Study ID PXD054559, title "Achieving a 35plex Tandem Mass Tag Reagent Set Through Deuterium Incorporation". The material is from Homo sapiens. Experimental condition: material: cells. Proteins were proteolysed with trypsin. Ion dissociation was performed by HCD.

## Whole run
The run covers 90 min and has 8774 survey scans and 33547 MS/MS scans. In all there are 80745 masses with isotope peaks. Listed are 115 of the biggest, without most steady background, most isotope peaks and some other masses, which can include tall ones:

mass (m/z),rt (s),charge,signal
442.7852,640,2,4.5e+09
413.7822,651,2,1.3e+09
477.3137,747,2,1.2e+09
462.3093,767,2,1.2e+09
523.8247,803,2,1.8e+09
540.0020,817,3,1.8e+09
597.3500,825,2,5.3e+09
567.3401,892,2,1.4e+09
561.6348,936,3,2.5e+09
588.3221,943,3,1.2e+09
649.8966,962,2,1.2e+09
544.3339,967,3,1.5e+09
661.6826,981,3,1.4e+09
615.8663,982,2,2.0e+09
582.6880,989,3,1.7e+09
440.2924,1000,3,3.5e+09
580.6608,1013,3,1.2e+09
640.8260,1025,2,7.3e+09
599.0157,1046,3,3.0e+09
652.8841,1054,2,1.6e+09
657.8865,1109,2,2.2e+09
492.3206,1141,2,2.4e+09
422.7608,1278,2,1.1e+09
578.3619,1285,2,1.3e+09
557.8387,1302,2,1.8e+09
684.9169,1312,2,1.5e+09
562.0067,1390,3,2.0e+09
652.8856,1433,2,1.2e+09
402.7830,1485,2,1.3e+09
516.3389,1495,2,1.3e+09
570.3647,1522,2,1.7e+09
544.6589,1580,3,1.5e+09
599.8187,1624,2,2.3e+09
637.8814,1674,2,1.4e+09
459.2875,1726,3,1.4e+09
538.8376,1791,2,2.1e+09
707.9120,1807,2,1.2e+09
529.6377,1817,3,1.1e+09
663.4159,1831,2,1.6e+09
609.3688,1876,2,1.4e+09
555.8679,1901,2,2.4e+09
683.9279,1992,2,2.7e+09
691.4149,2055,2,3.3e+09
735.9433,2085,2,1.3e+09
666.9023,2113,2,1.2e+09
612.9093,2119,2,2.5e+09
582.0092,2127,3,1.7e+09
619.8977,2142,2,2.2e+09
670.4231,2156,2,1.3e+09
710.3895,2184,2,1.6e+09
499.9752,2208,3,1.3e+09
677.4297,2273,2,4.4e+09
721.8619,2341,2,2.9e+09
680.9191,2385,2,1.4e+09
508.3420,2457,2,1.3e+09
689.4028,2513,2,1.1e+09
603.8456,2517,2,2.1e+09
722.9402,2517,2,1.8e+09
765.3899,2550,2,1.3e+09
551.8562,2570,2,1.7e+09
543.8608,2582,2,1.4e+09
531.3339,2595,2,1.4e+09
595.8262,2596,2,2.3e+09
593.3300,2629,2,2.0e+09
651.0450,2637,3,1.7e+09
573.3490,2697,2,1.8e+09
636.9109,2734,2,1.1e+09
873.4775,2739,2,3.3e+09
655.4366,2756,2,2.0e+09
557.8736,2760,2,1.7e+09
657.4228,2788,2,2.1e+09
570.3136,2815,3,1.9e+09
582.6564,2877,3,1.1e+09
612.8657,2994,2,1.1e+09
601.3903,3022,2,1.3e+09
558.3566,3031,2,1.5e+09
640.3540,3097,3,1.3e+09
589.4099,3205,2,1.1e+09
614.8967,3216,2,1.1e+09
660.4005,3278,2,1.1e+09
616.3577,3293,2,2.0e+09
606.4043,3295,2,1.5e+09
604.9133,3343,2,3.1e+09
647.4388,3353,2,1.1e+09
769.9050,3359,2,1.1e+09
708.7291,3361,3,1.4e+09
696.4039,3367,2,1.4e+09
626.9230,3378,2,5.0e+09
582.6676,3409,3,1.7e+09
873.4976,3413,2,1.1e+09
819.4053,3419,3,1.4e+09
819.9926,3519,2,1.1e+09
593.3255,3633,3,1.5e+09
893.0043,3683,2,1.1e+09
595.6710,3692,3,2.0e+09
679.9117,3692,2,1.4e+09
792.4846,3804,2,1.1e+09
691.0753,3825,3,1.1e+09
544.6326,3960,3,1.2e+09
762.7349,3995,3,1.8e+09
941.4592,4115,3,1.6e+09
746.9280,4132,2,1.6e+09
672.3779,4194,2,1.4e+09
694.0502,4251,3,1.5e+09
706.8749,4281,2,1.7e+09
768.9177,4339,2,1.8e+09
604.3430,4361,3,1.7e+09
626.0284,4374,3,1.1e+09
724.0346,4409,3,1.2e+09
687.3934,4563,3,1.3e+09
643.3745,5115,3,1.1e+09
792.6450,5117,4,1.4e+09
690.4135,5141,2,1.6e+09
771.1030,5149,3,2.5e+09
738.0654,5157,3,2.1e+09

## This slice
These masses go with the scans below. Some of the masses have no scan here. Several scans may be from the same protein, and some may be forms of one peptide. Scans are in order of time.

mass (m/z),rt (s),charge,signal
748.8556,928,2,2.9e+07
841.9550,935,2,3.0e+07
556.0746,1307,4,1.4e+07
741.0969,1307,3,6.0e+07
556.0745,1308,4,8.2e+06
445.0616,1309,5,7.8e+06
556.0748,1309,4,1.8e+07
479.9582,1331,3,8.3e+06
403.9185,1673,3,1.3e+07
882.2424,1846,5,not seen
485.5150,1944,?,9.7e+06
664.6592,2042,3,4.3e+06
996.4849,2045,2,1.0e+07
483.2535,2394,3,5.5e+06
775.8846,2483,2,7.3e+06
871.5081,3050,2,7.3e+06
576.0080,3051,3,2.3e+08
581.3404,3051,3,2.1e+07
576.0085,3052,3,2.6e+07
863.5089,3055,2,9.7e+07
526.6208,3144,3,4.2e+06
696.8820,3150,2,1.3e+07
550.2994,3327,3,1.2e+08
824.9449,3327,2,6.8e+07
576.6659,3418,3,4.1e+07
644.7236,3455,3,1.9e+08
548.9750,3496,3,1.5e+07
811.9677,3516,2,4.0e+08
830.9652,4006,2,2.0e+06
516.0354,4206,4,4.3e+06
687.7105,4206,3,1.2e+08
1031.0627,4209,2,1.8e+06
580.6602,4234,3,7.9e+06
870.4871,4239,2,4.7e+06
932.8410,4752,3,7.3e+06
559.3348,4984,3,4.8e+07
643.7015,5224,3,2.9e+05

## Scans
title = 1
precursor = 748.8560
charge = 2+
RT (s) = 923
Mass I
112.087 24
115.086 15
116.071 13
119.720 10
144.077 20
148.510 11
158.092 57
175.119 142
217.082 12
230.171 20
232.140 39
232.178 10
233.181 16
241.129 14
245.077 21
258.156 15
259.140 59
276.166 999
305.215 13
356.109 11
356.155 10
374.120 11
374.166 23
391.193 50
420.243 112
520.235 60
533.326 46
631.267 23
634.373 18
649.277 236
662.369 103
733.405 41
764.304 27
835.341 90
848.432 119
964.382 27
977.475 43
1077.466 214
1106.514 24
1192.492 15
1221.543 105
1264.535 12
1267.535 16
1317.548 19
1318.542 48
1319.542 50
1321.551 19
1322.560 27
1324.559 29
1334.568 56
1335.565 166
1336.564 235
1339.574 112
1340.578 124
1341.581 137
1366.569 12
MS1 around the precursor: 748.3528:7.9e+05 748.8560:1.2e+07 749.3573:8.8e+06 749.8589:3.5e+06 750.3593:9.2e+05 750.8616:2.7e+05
Best candidate: [+304.2071]-DLEADEEDTR - confident
Source protein: Eukaryotic translation initiation factor 2 subunit 2 (EIF2S2, P20042)
Labelled peaks:
175.12: y1
276.17: y2
391.19: y3
520.24: y4
649.28: y5
764.30: y6
835.34: y7
964.38: y8
1077.47: y9
420.24: b1
533.33: b2
662.37: b3
733.41: b4
848.43: b5
977.48: b6
1106.51: b7
1221.54: b8
158.09: y1-NH3
258.16: y2-H2O
259.14: y2-NH3
374.17: y3-NH3
631.27: y5-H2O
634.37: a3
217.08: int DT
245.08: int DE
356.11: int DEE-H2O
374.12: int DEE
112.09: R-NH3 immonium
305.22: whole tag

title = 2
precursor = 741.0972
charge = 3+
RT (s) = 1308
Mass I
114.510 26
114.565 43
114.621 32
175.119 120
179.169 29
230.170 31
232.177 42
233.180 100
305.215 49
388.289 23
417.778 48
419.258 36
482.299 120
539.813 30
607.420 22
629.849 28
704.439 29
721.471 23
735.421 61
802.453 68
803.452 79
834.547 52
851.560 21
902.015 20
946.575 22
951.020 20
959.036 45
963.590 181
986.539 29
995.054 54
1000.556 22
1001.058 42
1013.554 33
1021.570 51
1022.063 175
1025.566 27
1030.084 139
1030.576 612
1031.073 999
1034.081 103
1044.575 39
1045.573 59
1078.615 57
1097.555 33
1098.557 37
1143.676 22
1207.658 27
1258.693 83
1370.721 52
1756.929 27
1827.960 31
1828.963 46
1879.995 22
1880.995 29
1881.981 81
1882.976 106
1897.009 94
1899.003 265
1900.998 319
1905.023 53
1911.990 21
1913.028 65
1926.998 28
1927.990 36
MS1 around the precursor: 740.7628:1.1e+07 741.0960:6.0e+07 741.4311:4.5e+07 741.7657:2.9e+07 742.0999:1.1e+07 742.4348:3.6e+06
Best candidate: [+304.2071]-NK[+304.2071]YEDEINK[+304.2071]R - confident
Source protein: Keratin, type II cytoskeletal 8 (KRT8, P05787) (or a close relative)
Labelled peaks:
175.12: y1
607.42: y2
834.55: y4
417.78: y4++
963.59: y5
482.30: y5++
1078.62: y6
539.81: y6++
1207.66: y7
1370.72: y8
902.02: y9++
419.26: b1
851.56: b2
1258.69: b5
629.85: b5++
704.44: y3-NH3
735.42: precursor-NH3+++
305.22: whole tag

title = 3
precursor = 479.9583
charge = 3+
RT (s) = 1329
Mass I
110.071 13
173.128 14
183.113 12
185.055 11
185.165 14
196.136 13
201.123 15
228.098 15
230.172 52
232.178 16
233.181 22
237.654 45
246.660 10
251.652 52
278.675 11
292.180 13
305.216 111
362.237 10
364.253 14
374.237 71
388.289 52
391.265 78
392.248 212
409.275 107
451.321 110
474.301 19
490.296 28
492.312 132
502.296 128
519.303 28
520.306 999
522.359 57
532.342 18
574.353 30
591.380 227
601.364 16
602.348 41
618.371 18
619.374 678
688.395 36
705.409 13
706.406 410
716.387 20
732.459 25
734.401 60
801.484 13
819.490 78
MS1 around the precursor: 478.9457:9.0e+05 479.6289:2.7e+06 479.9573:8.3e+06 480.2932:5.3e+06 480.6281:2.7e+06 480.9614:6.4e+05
Best candidate: [+304.2071]-SQVISN[-17.0265]AK[+304.2071] - possible
Source protein: Heat shock 70 kDa protein 4 (HSPA4, P34932), if the peptide is right
Labelled peaks:
451.32: y1
522.36: y2
706.41: y4
392.25: b1
520.31: b2
619.37: b3
732.46: b4
819.49: b5
688.40: y4-H2O
502.30: b2-H2O
601.36: b3-H2O
602.35: b3-NH3
801.48: b5-H2O
364.25: a1
492.31: a2
591.38: a3
173.13: int IS-CO
183.11: int IS-H2O
185.06: int SN[-17.0265]
201.12: int IS
305.22: whole tag

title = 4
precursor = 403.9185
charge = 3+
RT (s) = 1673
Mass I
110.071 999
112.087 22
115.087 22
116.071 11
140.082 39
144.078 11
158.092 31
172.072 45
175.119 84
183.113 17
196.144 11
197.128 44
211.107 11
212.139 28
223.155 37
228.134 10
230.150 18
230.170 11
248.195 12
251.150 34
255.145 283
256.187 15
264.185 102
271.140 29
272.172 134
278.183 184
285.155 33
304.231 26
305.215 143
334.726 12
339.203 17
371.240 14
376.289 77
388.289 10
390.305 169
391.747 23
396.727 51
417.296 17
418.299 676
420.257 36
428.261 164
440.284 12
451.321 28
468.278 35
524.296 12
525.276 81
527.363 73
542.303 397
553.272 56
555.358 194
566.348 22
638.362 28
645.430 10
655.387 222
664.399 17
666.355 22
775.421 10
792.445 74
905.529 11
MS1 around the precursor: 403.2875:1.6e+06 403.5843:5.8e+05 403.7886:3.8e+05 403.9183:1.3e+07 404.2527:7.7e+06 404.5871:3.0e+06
Best candidate: [+304.2071]-LHLNGVPR - confident
Source protein: Calpain-7 (CAPN7, Q9Y6W3)
Labelled peaks:
175.12: y1
272.17: y2
371.24: y3
428.26: y4
542.30: y5
655.39: y6
792.45: y7
396.73: y7++
418.30: b1
555.36: b2
278.18: b2++
334.73: b3++
391.75: b4++
420.26: b5++
158.09: y1-NH3
255.15: y2-NH3
525.28: y5-NH3
638.36: y6-NH3
775.42: y7-NH3
390.31: a1
527.36: a2
144.08: int NG-CO
172.07: int NG
197.13: int VP
223.16: int HL-CO
228.13: int LN
251.15: int HL
271.14: int NGV
285.16: int LNG
110.07: H immonium
112.09: R-NH3 immonium
305.22: whole tag

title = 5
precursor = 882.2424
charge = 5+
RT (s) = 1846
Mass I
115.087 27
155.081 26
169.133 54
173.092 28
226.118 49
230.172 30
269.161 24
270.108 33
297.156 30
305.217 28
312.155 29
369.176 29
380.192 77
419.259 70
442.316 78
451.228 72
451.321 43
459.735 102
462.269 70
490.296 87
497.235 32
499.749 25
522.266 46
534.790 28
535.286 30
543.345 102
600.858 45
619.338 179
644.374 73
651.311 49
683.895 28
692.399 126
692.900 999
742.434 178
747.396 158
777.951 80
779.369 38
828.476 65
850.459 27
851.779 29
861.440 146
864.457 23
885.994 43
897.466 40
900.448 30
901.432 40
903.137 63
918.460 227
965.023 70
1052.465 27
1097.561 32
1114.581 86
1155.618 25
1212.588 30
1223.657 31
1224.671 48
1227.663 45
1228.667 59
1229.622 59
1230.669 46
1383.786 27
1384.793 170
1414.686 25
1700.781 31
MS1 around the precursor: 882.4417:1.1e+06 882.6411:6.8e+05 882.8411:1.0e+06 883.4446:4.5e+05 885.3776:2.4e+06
Best candidate: [+304.2071]-NAEQNGPVDGQGDNPGPQAAEQGTDTAVPSDSDK[+304.2071]K[+304.2071] - confident
Source protein: Heat shock 70 kDa protein 4 (HSPA4, P34932)
Labelled peaks:
451.32: y1
442.32: y2++
543.35: y4++
600.86: y5++
644.37: y6++
1384.79: y7
692.90: y7++
462.27: y7+++
742.43: y8++
777.95: y9++
828.48: y10++
885.99: y11++
965.02: y13++
851.78: y19+++
903.14: y21+++
419.26: b1
490.30: b2
619.34: b3
747.40: b4
861.44: b5
918.46: b6
1114.58: b8
1414.69: b11
1700.78: b14
683.90: y7-H2O++
1155.62: y17-H2O++
900.45: b6-H2O
901.43: b6-NH3
1097.56: b8-NH3
1212.59: b9-NH3
155.08: int GP
173.09: int TA
226.12: int PQ
297.16: int PQA
312.16: int PVD
369.18: int GPVD
380.19: int PGPQ
451.23: int PGPQA
497.24: int PVDGQ
522.27: int PGPQAA
305.22: whole tag

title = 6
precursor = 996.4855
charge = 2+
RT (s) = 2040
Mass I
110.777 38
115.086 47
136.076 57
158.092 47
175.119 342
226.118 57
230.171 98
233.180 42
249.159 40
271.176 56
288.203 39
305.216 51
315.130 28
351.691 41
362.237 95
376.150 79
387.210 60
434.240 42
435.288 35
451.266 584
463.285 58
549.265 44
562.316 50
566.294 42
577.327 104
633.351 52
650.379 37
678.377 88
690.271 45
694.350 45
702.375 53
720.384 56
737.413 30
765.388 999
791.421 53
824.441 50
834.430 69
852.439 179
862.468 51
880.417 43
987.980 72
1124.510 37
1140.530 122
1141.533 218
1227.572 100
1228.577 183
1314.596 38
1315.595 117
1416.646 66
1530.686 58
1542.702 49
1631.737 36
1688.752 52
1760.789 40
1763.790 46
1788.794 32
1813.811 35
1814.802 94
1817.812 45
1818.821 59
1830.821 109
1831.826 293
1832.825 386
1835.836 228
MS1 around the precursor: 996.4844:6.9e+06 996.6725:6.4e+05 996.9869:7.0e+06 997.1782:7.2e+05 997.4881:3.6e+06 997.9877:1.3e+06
Best candidate: [+304.2071]-GTNTSSPYDAGADYLR - confident
Source protein: Zinc finger protein 280C (ZNF280C, Q8ND82)
Labelled peaks:
175.12: y1
288.20: y2
451.27: y3
566.29: y4
694.35: y6
765.39: y7
880.42: y8
1140.53: y10
1314.60: y12
362.24: b1
463.29: b2
577.33: b3
678.38: b4
852.44: b6
1227.57: b9
158.09: y1-NH3
271.18: y2-NH3
434.24: y3-NH3
549.27: y4-NH3
834.43: b6-H2O
435.29: a2
650.38: a4
824.44: a6
987.98: precursor-NH3++
315.13: int DAGA
376.15: int PYD
136.08: Y immonium
305.22: whole tag

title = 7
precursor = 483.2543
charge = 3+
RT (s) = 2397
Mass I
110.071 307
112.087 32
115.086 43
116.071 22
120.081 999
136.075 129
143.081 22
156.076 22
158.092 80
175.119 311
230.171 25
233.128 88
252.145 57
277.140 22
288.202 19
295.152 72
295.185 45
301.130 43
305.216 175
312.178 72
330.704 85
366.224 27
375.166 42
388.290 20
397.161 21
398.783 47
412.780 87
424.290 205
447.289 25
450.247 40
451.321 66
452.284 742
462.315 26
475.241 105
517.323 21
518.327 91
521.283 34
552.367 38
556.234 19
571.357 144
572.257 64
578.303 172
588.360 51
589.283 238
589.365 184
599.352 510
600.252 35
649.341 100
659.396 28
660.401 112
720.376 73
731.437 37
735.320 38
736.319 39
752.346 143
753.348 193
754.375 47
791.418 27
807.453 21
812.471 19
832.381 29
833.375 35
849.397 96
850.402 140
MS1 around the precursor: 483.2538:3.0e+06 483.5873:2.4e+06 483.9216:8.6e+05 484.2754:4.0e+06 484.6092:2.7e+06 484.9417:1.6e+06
Best candidate: [+304.2071]-FFPYNYHR - confident
Source protein: PDZ domain-containing protein 11 (PDZD11, Q5EBL8)
Labelled peaks:
175.12: y1
312.18: y2
475.24: y3
589.28: y4
752.35: y5
849.40: y6
452.28: b1
599.35: b2
158.09: y1-NH3
572.26: y4-NH3
735.32: y5-NH3
832.38: y6-NH3
424.29: a1
571.36: a2
301.13: int YH
375.17: int PYN
110.07: H immonium
112.09: R-NH3 immonium
120.08: F immonium
136.08: Y immonium
305.22: whole tag

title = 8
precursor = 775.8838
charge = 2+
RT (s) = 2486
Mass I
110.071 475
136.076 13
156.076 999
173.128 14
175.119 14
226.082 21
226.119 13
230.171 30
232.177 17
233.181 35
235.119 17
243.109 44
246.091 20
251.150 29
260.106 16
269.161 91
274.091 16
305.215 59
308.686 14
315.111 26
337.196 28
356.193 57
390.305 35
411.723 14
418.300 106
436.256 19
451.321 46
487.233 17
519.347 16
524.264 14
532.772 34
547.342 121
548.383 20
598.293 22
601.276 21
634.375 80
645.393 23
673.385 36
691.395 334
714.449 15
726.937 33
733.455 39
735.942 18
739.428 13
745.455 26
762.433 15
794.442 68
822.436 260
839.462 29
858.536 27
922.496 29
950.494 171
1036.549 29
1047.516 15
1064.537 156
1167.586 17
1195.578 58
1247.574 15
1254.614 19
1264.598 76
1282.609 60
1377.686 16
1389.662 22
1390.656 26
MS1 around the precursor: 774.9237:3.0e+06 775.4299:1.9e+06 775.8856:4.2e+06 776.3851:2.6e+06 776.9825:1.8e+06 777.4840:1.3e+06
Best candidate: [+304.2071]-LESGMQNMSIH - confident
Source protein: Keratin, type II cytoskeletal 8 (KRT8, P05787) (or a close relative)
Labelled peaks:
156.08: y1
269.16: y2
356.19: y3
487.23: y4
601.28: y5
418.30: b1
547.34: b2
634.38: b3
691.40: b4
822.44: b5
950.49: b6
1064.54: b7
1195.58: b8
1282.61: b9
251.15: y2-H2O
673.39: b4-H2O
1047.52: b7-NH3
1264.60: b9-H2O
1377.69: b10-H2O
390.31: a1
519.35: a2
794.44: a5
922.50: a6
1036.55: a7
1167.59: a8
1254.61: a9
243.11: int QN
246.09: int NM
260.11: int MQ
110.07: H immonium
305.22: whole tag

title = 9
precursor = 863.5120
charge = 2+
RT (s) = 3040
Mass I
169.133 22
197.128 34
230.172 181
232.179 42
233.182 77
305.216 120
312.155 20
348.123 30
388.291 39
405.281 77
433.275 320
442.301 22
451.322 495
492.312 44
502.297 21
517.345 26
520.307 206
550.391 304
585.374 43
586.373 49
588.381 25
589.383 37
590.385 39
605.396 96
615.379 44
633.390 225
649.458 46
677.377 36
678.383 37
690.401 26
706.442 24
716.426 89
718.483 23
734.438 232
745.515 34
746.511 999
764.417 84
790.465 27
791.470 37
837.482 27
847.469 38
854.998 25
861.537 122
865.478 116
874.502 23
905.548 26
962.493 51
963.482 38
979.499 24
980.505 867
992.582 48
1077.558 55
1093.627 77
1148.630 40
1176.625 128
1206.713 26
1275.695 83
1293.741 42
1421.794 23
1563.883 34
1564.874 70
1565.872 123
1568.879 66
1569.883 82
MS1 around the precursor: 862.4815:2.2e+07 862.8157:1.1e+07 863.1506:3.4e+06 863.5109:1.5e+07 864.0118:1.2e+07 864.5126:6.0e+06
Best candidate: [+304.2071]-QSLTMDPVVK[+304.2071] - probable
Source protein: Heat shock 70 kDa protein 4 (HSPA4, P34932)
Labelled peaks:
451.32: y1
550.39: y2
649.46: y3
746.51: y4
861.54: y5
992.58: y6
1093.63: y7
1206.71: y8
1293.74: y9
433.28: b1
520.31: b2
633.39: b3
734.44: b4
865.48: b5
980.51: b6
1077.56: b7
1176.63: b8
1275.70: b9
502.30: b2-H2O
615.38: b3-H2O
716.43: b4-H2O
847.47: b5-H2O
962.49: b6-H2O
963.48: b6-NH3
405.28: a1
492.31: a2
605.40: a3
706.44: a4
837.48: a5
1148.63: a8
855.00: precursor-NH3++
169.13: int PV-CO
197.13: int PV
312.16: int DPV
348.12: int TMD
305.22: whole tag

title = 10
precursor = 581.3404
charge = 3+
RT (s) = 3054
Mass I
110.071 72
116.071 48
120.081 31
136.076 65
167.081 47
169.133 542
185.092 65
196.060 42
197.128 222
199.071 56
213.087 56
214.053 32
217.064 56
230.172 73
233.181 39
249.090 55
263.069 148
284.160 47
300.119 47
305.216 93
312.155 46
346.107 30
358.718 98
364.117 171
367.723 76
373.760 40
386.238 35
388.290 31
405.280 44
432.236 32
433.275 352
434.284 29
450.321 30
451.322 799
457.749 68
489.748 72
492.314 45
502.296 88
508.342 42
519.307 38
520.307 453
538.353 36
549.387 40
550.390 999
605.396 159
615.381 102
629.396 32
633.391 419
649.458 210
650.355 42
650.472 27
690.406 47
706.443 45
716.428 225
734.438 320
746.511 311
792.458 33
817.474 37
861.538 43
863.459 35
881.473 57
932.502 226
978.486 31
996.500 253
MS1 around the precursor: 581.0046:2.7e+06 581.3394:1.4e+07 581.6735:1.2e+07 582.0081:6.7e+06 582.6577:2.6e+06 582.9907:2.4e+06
Compared with scan 9, this peptide measures about 15.99 Da heavier. Recurring here: that scan's b2, b3, b4, y1, y2, y3, y4 and y5. Moved by the same mass: that scan's b5 to 881.47, b6 to 996.50.
Best candidate: [+304.2071]-QSLTM[+15.9949]DPVVK[+304.2071] - confident
Source protein: Heat shock 70 kDa protein 4 (HSPA4, P34932)
Labelled peaks:
451.32: y1
550.39: y2
649.46: y3
746.51: y4
373.76: y4++
861.54: y5
433.28: b1
520.31: b2
633.39: b3
734.44: b4
881.47: b5
996.50: b6
502.30: b2-H2O
615.38: b3-H2O
716.43: b4-H2O
817.47: b5-CH4SO
863.46: b5-H2O
932.50: b6-CH4SO
978.49: b6-H2O
405.28: a1
492.31: a2
605.40: a3
706.44: a4
169.13: int PV-CO
185.09: int DP-CO
197.13: int PV
213.09: int DP
249.09: int TM[+15.9949]
263.07: int M[+15.9949]D
312.16: int DPV
346.11: int TM[+15.9949]D-H2O
364.12: int TM[+15.9949]D
305.22: whole tag

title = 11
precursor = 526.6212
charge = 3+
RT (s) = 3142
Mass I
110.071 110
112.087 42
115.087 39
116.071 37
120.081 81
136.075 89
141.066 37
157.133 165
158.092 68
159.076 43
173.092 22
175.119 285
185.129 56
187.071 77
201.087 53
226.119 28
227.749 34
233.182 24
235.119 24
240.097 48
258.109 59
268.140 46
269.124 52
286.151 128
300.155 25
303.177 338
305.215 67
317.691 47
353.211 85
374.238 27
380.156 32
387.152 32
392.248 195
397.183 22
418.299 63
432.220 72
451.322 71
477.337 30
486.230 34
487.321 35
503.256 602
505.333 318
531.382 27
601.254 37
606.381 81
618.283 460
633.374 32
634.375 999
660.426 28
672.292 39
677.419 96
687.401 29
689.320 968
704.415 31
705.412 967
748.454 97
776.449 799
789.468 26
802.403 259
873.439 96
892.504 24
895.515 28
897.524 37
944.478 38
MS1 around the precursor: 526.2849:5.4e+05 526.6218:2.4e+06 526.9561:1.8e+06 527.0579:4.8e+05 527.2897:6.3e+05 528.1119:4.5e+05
Best candidate: [+304.2071]-SLEAAIADAEQR - confident
Source protein: Keratin, type II cytoskeletal 8 (KRT8, P05787) (or a close relative)
Labelled peaks:
175.12: y1
303.18: y2
432.22: y3
503.26: y4
618.28: y5
689.32: y6
802.40: y7
873.44: y8
944.48: y9
392.25: b1
505.33: b2
634.38: b3
705.41: b4
776.45: b5
158.09: y1-NH3
286.15: y2-NH3
486.23: y4-NH3
601.25: y5-NH3
672.29: y6-NH3
487.32: b2-H2O
687.40: b4-H2O
477.34: a2
606.38: a3
677.42: a4
748.45: a5
157.13: int AI-CO
159.08: int AD-CO
173.09: int EA-CO
185.13: int AI
187.07: int AD
201.09: int EA
240.10: int EQ-H2O
258.11: int EQ
300.16: int IAD
387.15: int ADAE
112.09: R-NH3 immonium
305.22: whole tag

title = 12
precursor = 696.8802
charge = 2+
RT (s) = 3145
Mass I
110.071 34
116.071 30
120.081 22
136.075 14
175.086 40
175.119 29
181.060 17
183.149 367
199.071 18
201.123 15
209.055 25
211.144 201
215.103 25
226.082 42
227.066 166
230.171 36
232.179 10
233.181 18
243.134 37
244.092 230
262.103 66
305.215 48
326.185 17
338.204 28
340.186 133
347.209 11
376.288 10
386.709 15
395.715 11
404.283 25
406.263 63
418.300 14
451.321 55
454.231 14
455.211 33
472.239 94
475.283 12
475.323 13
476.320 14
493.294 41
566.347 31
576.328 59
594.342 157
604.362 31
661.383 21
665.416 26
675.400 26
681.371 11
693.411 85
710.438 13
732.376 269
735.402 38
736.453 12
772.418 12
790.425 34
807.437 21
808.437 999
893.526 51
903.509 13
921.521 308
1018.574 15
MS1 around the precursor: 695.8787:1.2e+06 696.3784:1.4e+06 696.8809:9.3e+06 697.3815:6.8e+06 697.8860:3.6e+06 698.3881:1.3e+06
Best candidate: [+304.2071]-TSTVDLPIEN - confident
Source protein: Heat shock 70 kDa protein 4 (HSPA4, P34932)
Labelled peaks:
262.10: y2
472.24: y4
406.26: b1
493.29: b2
594.34: b3
693.41: b4
808.44: b5
921.52: b6
1018.57: b7
244.09: y2-H2O
454.23: y4-H2O
455.21: y4-NH3
475.28: b2-H2O
576.33: b3-H2O
675.40: b4-H2O
790.43: b5-H2O
903.51: b6-H2O
566.35: a3
665.42: a4
893.53: a6
183.15: int LP-CO
201.12: int TV
211.14: int LP
215.10: int VD
243.13: int IE
340.19: int PIE
305.22: whole tag

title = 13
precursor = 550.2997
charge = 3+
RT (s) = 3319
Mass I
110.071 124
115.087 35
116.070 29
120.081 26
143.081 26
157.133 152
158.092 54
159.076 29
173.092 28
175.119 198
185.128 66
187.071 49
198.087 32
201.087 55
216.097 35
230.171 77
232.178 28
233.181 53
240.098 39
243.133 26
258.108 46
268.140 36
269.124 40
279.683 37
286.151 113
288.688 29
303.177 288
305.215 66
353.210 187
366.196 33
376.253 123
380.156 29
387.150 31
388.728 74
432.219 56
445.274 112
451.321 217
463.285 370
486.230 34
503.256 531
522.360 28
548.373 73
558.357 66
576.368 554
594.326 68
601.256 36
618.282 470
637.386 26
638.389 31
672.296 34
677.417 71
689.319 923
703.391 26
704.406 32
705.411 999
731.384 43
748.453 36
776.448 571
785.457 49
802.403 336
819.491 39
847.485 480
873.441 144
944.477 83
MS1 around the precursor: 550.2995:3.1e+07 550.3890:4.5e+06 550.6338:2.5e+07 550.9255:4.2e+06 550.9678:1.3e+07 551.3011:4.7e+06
Compared with scan 11, the neutral mass is about 71.04 Da heavier. Shared peaks include scan 11's y2, y3, y4, y5, y6, y7, y8 and y9. Shifted by that mass: that scan's b1 to 463.29 (b2 here), b2 to 576.37 (b3 here), b3 to 705.41 (b4 here), b4 to 776.45 (b5 here), b5 to 847.49 (b6 here).
Best candidate: [+304.2071]-ASLEAAIADAEQR - confident
Source protein: Keratin, type II cytoskeletal 8 (KRT8, P05787) (or a close relative)
Labelled peaks:
175.12: y1
303.18: y2
432.22: y3
503.26: y4
618.28: y5
689.32: y6
802.40: y7
873.44: y8
944.48: y9
376.25: b1
463.29: b2
576.37: b3
705.41: b4
776.45: b5
847.49: b6
158.09: y1-NH3
286.15: y2-NH3
486.23: y4-NH3
601.26: y5-NH3
672.30: y6-NH3
445.27: b2-H2O
558.36: b3-H2O
548.37: a3
677.42: a4
748.45: a5
819.49: a6
115.09: int AA-CO
143.08: int AA
157.13: int AI-CO
159.08: int AD-CO
173.09: int EA-CO
185.13: int AI
187.07: int AD
201.09: int EA
240.10: int EQ-H2O
243.13: int LE
258.11: int EQ
387.15: int ADAE
305.22: whole tag

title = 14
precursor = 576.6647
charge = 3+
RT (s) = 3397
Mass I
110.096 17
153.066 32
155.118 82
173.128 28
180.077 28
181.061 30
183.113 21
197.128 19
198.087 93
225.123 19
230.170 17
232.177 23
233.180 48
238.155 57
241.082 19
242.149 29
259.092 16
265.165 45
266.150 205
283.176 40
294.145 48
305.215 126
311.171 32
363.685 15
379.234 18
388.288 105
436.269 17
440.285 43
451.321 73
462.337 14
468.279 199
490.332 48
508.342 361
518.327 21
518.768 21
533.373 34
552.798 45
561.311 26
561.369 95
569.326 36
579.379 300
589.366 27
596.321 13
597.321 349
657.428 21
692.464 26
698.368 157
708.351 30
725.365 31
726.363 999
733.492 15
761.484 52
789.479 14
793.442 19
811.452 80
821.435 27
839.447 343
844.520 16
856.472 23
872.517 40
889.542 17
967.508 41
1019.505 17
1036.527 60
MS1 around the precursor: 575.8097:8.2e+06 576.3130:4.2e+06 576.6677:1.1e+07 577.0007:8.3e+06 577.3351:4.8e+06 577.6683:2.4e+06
Best candidate: [+304.2071]-YEELQS[-18.0106]LAGK[+304.2071] - probable
Source protein: Keratin, type II cytoskeletal 8 (KRT8, P05787) (or a close relative)
Labelled peaks:
451.32: y1
508.34: y2
579.38: y3
692.46: y4
761.48: y5
889.54: y6
468.28: b1
597.32: b2
726.36: b3
839.45: b4
967.51: b5
1036.53: b6
490.33: y2-H2O
561.37: y3-H2O
872.52: y6-NH3
436.27: y6-H2O++
708.35: b3-H2O
821.44: b4-H2O
1019.51: b6-NH3
440.29: a1
569.33: a2
698.37: a3
811.45: a4
155.12: int S[-18.0106]L-CO
180.08: int QS[-18.0106]-H2O
183.11: int S[-18.0106]L
198.09: int QS[-18.0106]
241.08: int EE-H2O
242.15: int LQ
259.09: int EE
311.17: int LQS[-18.0106]
305.22: whole tag

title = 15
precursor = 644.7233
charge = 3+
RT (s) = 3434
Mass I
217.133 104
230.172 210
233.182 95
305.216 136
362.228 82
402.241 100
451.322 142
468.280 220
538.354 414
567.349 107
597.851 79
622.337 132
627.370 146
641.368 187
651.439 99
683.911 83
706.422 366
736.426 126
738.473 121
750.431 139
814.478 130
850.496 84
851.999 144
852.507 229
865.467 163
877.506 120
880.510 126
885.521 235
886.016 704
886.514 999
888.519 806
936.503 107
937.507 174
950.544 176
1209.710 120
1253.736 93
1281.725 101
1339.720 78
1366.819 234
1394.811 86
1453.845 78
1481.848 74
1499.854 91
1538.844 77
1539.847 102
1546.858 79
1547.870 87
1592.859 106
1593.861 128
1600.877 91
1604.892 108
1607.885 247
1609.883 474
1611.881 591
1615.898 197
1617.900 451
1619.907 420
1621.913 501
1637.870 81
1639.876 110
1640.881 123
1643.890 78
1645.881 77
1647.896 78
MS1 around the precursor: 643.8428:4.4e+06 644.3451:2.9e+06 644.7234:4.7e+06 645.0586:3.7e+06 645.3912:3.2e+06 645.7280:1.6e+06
Best candidate: [+304.2071]-YVRPFLNSISK[+304.2071] - confident
Source protein: 26S proteasome non-ATPase regulatory subunit 11 (PSMD11, O00231)
Labelled peaks:
451.32: y1
538.35: y2
651.44: y3
738.47: y4
852.51: y5
1209.71: y8
468.28: b1
567.35: b2
362.23: b3++
597.85: b7++
1281.73: b8
641.37: b8++
1394.81: b9
1481.85: b10
706.42: b3-NH3
402.24: b4-NH3++
950.54: b5-NH3
1253.74: a8
1366.82: a9
1453.85: a10
305.22: whole tag

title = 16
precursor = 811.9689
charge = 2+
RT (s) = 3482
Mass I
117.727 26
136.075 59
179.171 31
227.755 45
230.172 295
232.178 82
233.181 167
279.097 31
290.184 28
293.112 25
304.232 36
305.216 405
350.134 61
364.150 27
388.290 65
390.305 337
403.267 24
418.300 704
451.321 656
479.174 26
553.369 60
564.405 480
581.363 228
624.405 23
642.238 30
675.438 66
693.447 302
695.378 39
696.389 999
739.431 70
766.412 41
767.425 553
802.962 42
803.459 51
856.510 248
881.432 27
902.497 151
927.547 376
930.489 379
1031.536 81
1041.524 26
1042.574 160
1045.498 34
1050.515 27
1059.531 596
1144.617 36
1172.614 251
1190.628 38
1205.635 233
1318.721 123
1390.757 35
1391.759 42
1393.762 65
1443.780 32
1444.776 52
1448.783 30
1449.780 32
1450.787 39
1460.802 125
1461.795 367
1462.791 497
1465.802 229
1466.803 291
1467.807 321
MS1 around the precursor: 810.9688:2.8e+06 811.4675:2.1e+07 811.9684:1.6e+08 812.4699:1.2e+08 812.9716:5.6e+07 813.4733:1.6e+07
Best candidate: [+304.2071]-LYDAYELK[+304.2071] - confident
Source protein: Annexin A5 (ANXA5, P08758)
Labelled peaks:
451.32: y1
564.41: y2
693.45: y3
856.51: y4
927.55: y5
1042.57: y6
1205.64: y7
418.30: b1
581.36: b2
696.39: b3
767.43: b4
930.49: b5
1059.53: b6
1172.61: b7
675.44: y3-H2O
1041.52: b6-H2O
390.31: a1
553.37: a2
739.43: a4
902.50: a5
1031.54: a6
1144.62: a7
802.96: precursor-H2O++
803.46: precursor-NH3++
279.10: int YD
293.11: int YE
350.13: int YDA
364.15: int AYE
479.17: int DAYE
136.08: Y immonium
305.22: whole tag

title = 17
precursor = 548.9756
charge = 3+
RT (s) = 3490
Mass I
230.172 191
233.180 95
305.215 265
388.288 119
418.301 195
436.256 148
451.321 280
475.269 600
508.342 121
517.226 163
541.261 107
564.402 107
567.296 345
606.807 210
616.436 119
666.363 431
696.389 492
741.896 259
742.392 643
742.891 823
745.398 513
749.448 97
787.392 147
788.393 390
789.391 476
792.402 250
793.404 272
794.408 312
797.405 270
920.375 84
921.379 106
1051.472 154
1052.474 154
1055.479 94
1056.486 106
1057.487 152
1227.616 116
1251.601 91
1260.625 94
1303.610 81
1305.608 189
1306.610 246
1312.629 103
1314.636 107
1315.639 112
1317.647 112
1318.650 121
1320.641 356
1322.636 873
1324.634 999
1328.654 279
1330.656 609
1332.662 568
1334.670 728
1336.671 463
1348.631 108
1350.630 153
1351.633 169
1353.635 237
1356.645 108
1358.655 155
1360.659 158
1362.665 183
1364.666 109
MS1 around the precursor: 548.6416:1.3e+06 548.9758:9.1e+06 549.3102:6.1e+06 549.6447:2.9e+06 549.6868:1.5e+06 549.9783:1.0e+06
Best candidate: unknown

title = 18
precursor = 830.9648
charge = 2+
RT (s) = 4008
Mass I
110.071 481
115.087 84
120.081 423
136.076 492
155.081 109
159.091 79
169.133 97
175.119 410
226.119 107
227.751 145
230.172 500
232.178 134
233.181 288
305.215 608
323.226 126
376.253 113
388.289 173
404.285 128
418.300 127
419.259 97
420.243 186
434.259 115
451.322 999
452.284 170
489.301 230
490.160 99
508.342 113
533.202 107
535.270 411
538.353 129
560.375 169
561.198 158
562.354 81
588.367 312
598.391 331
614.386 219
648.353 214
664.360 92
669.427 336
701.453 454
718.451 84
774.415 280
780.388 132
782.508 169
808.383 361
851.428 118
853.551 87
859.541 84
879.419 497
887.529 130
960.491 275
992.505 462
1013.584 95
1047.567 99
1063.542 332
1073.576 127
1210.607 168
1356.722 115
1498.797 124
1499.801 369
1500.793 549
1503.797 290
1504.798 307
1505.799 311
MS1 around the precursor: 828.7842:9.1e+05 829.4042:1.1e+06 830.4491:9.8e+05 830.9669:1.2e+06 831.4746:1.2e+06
Best candidate: [+304.2071]-DDLC[+57.0215]ALAFK[+304.2071] - confident
Source protein: Ribosome-releasing factor 2, mitochondrial (GFM2, Q969S9)
Labelled peaks:
451.32: y1
598.39: y2
669.43: y3
782.51: y4
853.55: y5
1013.58: y6
420.24: b1
535.27: b2
648.35: b3
808.38: b4
879.42: b5
992.51: b6
1063.54: b7
1210.61: b8
780.39: a4
851.43: a5
120.08: F immonium
305.22: whole tag

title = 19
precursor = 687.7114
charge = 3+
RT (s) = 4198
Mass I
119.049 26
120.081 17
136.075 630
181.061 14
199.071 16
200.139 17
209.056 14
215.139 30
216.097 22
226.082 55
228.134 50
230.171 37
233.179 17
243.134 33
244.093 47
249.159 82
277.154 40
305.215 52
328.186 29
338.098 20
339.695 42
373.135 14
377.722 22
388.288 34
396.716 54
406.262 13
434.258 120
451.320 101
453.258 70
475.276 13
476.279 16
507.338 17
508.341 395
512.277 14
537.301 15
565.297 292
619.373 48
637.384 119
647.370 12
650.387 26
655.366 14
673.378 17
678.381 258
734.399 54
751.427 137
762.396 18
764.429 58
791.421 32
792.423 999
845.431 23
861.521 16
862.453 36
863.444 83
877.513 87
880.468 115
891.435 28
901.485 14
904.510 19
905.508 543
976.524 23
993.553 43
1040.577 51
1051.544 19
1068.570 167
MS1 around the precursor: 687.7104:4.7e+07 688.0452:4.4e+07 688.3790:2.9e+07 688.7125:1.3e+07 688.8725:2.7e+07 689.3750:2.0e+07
Best candidate: [+304.2071]-EMLNLYIENEGK[+304.2071] - confident
Source protein: Heat shock 70 kDa protein 4 (HSPA4, P34932)
Labelled peaks:
451.32: y1
508.34: y2
637.38: y3
751.43: y4
880.47: y5
993.55: y6
434.26: b1
565.30: b2
678.38: b3
792.42: b4
905.51: b5
1068.57: b6
619.37: y3-H2O
734.40: y4-NH3
862.45: y5-H2O
863.44: y5-NH3
976.52: y6-NH3
1051.54: b6-NH3
406.26: a1
537.30: a2
650.39: a3
764.43: a4
877.51: a5
1040.58: a6
200.14: int LN-CO
215.14: int IE-CO
216.10: int EN-CO
226.08: int EN-H2O
228.13: int LN
243.13: int IE
244.09: int EN
249.16: int LY-CO
277.15: int LY
373.14: int ENE
136.08: Y immonium
305.22: whole tag

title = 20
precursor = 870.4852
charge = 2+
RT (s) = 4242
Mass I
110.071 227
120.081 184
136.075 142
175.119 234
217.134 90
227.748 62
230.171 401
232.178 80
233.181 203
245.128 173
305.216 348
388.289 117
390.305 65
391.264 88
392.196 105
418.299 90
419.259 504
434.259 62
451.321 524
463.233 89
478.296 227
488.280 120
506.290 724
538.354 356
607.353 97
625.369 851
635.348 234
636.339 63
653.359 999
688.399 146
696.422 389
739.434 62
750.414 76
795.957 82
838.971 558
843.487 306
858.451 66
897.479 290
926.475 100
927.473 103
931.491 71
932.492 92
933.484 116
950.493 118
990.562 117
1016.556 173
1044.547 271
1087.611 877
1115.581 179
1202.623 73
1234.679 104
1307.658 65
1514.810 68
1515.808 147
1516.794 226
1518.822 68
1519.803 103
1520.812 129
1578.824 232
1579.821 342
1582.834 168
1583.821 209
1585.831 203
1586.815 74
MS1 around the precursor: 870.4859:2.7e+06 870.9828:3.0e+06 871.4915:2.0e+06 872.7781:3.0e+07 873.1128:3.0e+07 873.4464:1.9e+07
Best candidate: [+304.2071]-NSFPFFASSK[+304.2071] - confident
Source protein: Rapamycin-insensitive companion of mTOR (RICTOR, Q6R327)
Labelled peaks:
451.32: y1
538.35: y2
696.42: y4
843.49: y5
990.56: y6
1087.61: y7
1234.68: y8
419.26: b1
506.29: b2
653.36: b3
750.41: b4
897.48: b5
1044.55: b6
1115.58: b7
1202.62: b8
488.28: b2-H2O
635.35: b3-H2O
636.34: b3-NH3
391.26: a1
478.30: a2
625.37: a3
1016.56: a6
217.13: int FP-CO
245.13: int FP
392.20: int FPF
463.23: int PFFA
120.08: F immonium
305.22: whole tag

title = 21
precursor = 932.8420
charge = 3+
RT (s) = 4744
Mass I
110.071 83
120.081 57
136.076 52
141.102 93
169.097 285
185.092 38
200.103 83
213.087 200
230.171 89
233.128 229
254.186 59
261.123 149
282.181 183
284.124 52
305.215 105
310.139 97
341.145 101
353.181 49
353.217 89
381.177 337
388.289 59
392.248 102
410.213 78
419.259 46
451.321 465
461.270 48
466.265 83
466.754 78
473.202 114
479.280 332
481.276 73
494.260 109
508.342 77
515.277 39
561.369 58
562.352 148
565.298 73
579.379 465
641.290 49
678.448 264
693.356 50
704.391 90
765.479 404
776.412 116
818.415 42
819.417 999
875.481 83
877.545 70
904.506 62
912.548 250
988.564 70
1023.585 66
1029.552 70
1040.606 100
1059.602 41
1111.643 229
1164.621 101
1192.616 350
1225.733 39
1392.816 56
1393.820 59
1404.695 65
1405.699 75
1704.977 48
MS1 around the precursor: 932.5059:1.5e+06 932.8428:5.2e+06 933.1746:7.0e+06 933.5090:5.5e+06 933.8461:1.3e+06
Best candidate: [+304.2071]-SSPQDLPYPDPAIAQFSVQK[+304.2071] - confident
Source protein: Heat shock 70 kDa protein 4 (HSPA4, P34932)
Labelled peaks:
451.32: y1
579.38: y2
678.45: y3
765.48: y4
912.55: y5
1040.61: y6
1111.64: y7
1392.82: y10
392.25: b1
479.28: b2
704.39: b4
819.42: b5
1029.55: b7
1192.62: b8
1404.70: b10
561.37: y2-H2O
562.35: y2-NH3
1023.59: y6-NH3
875.48: y13-H2O++
461.27: b2-H2O
1164.62: a8
141.10: int PA-CO
169.10: int PA
185.09: int SP
200.10: int AQ
213.09: int PD
233.13: int PY-CO
261.12: int PY
282.18: int PAI
284.12: int DPA
310.14: int PDP
341.15: int PQD
353.22: int PAIA
381.18: int PDPA
473.20: int PYPD
481.28: int PAIAQ
494.26: int PDPAI
565.30: int PDPAIA
641.29: int PYPDPA
120.08: F immonium
136.08: Y immonium
305.22: whole tag
1393.82: y10 13C
1405.70: b10 13C

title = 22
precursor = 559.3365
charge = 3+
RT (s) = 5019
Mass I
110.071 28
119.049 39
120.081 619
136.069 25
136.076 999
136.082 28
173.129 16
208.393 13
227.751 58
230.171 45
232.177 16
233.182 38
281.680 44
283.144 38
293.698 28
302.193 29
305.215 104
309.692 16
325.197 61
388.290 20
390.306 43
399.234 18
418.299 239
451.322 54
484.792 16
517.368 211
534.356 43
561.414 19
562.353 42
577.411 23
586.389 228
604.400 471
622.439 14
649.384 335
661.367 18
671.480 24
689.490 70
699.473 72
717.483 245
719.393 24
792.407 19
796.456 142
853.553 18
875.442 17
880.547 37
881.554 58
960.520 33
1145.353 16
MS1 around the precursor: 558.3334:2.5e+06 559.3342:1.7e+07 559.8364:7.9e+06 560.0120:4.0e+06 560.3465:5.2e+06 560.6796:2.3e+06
Best candidate: [+304.2071]-LVSLYFDT[-18.0106]K[+304.2071] - probable; alternatively [+304.2071]-LVSLYFD[-18.0106]TK[+304.2071] - unlikely
Localization is not certain.
Source protein: 26S proteasome non-ATPase regulatory subunit 11 (PSMD11, O00231)
Labelled peaks, assuming the first:
451.32: y1
534.36: y2
649.38: y3
325.20: y3++
796.46: y4
418.30: b1
517.37: b2
604.40: b3
717.48: b4
880.55: b5
586.39: b3-H2O
699.47: b4-H2O
390.31: a1
689.49: a4
120.08: F immonium
136.08: Y immonium
305.22: whole tag

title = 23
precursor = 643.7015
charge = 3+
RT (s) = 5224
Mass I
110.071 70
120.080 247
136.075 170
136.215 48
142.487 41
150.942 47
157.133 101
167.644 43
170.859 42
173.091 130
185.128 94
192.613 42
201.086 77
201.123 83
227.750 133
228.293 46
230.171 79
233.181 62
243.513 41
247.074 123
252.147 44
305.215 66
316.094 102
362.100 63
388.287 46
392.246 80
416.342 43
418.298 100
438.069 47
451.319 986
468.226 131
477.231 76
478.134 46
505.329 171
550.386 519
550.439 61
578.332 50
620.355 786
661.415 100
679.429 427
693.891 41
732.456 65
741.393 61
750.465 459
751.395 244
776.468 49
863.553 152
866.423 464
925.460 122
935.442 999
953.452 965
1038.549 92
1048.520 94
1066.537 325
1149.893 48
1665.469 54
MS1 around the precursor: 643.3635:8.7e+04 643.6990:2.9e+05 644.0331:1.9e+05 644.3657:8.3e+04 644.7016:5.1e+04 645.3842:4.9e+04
Best candidate: [+304.2071]-SLDMDSIIAEVK[+304.2071] - confident
Source protein: Keratin, type II cytoskeletal 8 (KRT8, P05787) (or a close relative)
Labelled peaks:
451.32: y1
550.39: y2
679.43: y3
750.47: y4
863.55: y5
392.25: b1
505.33: b2
620.36: b3
751.40: b4
866.42: b5
953.45: b6
1066.54: b7
661.42: y3-H2O
732.46: y4-H2O
935.44: b6-H2O
1048.52: b7-H2O
925.46: a6
1038.55: a7
157.13: int IA-CO
173.09: int AE-CO
185.13: int IA
201.09: int AE
201.12: int SI
247.07: int DM
362.10: int DMD
305.22: whole tag

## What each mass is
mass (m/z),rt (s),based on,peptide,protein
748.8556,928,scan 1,[+304.2071]-DLEADEEDTR,EIF2S2
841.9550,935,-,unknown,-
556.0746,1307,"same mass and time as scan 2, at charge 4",[+304.2071]-NK[+304.2071]YEDEINK[+304.2071]R,KRT8 (or a close relative)
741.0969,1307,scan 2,[+304.2071]-NK[+304.2071]YEDEINK[+304.2071]R,KRT8 (or a close relative)
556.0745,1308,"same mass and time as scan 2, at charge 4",[+304.2071]-NK[+304.2071]YEDEINK[+304.2071]R,KRT8 (or a close relative)
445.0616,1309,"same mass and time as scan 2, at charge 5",[+304.2071]-NK[+304.2071]YEDEINK[+304.2071]R,KRT8 (or a close relative)
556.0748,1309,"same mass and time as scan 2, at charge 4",[+304.2071]-NK[+304.2071]YEDEINK[+304.2071]R,KRT8 (or a close relative)
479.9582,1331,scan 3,[+304.2071]-SQVISN[-17.0265]AK[+304.2071] (only a guess),"HSPA4, if the peptide is right"
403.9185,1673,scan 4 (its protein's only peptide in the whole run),[+304.2071]-LHLNGVPR,CAPN7 (rests on one peptide)
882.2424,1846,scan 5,[+304.2071]-NAEQNGPVDGQGDNPGPQAAEQGTDTAVPSDSDK[+304.2071]K[+304.2071],HSPA4
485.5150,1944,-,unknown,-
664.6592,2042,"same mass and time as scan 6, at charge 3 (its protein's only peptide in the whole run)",[+304.2071]-GTNTSSPYDAGADYLR,ZNF280C (rests on one peptide)
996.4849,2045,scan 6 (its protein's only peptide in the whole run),[+304.2071]-GTNTSSPYDAGADYLR,ZNF280C (rests on one peptide)
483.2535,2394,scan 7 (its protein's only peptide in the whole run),[+304.2071]-FFPYNYHR,PDZD11 (rests on one peptide)
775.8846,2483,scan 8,[+304.2071]-LESGMQNMSIH,KRT8 (or a close relative)
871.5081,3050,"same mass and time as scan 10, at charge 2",[+304.2071]-QSLTM[+15.9949]DPVVK[+304.2071],HSPA4
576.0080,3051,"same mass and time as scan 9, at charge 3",[+304.2071]-QSLTMDPVVK[+304.2071],HSPA4
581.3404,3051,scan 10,[+304.2071]-QSLTM[+15.9949]DPVVK[+304.2071],HSPA4
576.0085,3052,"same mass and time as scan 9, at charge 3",[+304.2071]-QSLTMDPVVK[+304.2071],HSPA4
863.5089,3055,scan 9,[+304.2071]-QSLTMDPVVK[+304.2071],HSPA4
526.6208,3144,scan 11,[+304.2071]-SLEAAIADAEQR,KRT8 (or a close relative)
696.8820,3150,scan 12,[+304.2071]-TSTVDLPIEN,HSPA4
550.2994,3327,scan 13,[+304.2071]-ASLEAAIADAEQR,KRT8 (or a close relative)
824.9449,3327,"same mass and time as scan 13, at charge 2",[+304.2071]-ASLEAAIADAEQR,KRT8 (or a close relative)
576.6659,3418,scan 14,[+304.2071]-YEELQS[-18.0106]LAGK[+304.2071],KRT8 (or a close relative)
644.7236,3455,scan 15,[+304.2071]-YVRPFLNSISK[+304.2071],PSMD11
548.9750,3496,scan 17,unknown,-
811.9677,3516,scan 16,[+304.2071]-LYDAYELK[+304.2071],ANXA5
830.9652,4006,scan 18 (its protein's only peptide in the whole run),[+304.2071]-DDLC[+57.0215]ALAFK[+304.2071],GFM2 (rests on one peptide)
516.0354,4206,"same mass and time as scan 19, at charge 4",[+304.2071]-EMLNLYIENEGK[+304.2071],HSPA4
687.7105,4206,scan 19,[+304.2071]-EMLNLYIENEGK[+304.2071],HSPA4
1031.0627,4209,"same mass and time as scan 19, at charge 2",[+304.2071]-EMLNLYIENEGK[+304.2071],HSPA4
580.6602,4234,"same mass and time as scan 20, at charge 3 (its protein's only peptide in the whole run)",[+304.2071]-NSFPFFASSK[+304.2071],RICTOR (rests on one peptide)
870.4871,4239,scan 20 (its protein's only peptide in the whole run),[+304.2071]-NSFPFFASSK[+304.2071],RICTOR (rests on one peptide)
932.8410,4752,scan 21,[+304.2071]-SSPQDLPYPDPAIAQFSVQK[+304.2071],HSPA4
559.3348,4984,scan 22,[+304.2071]-LVSLYFDT[-18.0106]K[+304.2071] (site uncertain),PSMD11
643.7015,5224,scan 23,[+304.2071]-SLDMDSIIAEVK[+304.2071],KRT8 (or a close relative)

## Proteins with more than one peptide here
- Scans 2, 8, 11, 13, 14 and 23: 6 peptides of Keratin, type II cytoskeletal 8 (KRT8, P05787). These scans cover residues 177-186, 253-264, 286-295, 329-341 and 402-412 of its 483 residues. 1 of the peptides could also come from a close relative.
- Scans 5, 9, 10, 12, 19 and 21: 5 peptides of Heat shock 70 kDa protein 4 (HSPA4, P34932). These scans cover residues 447-466, 574-583, 592-603, 755-764 and 799-833 of its 840 residues. Scan 3 may belong here too.
- Scans 15 and 22: 2 peptides of 26S proteasome non-ATPase regulatory subunit 11 (PSMD11, O00231). These scans cover residues 72-82 and 133-141 of its 422 residues.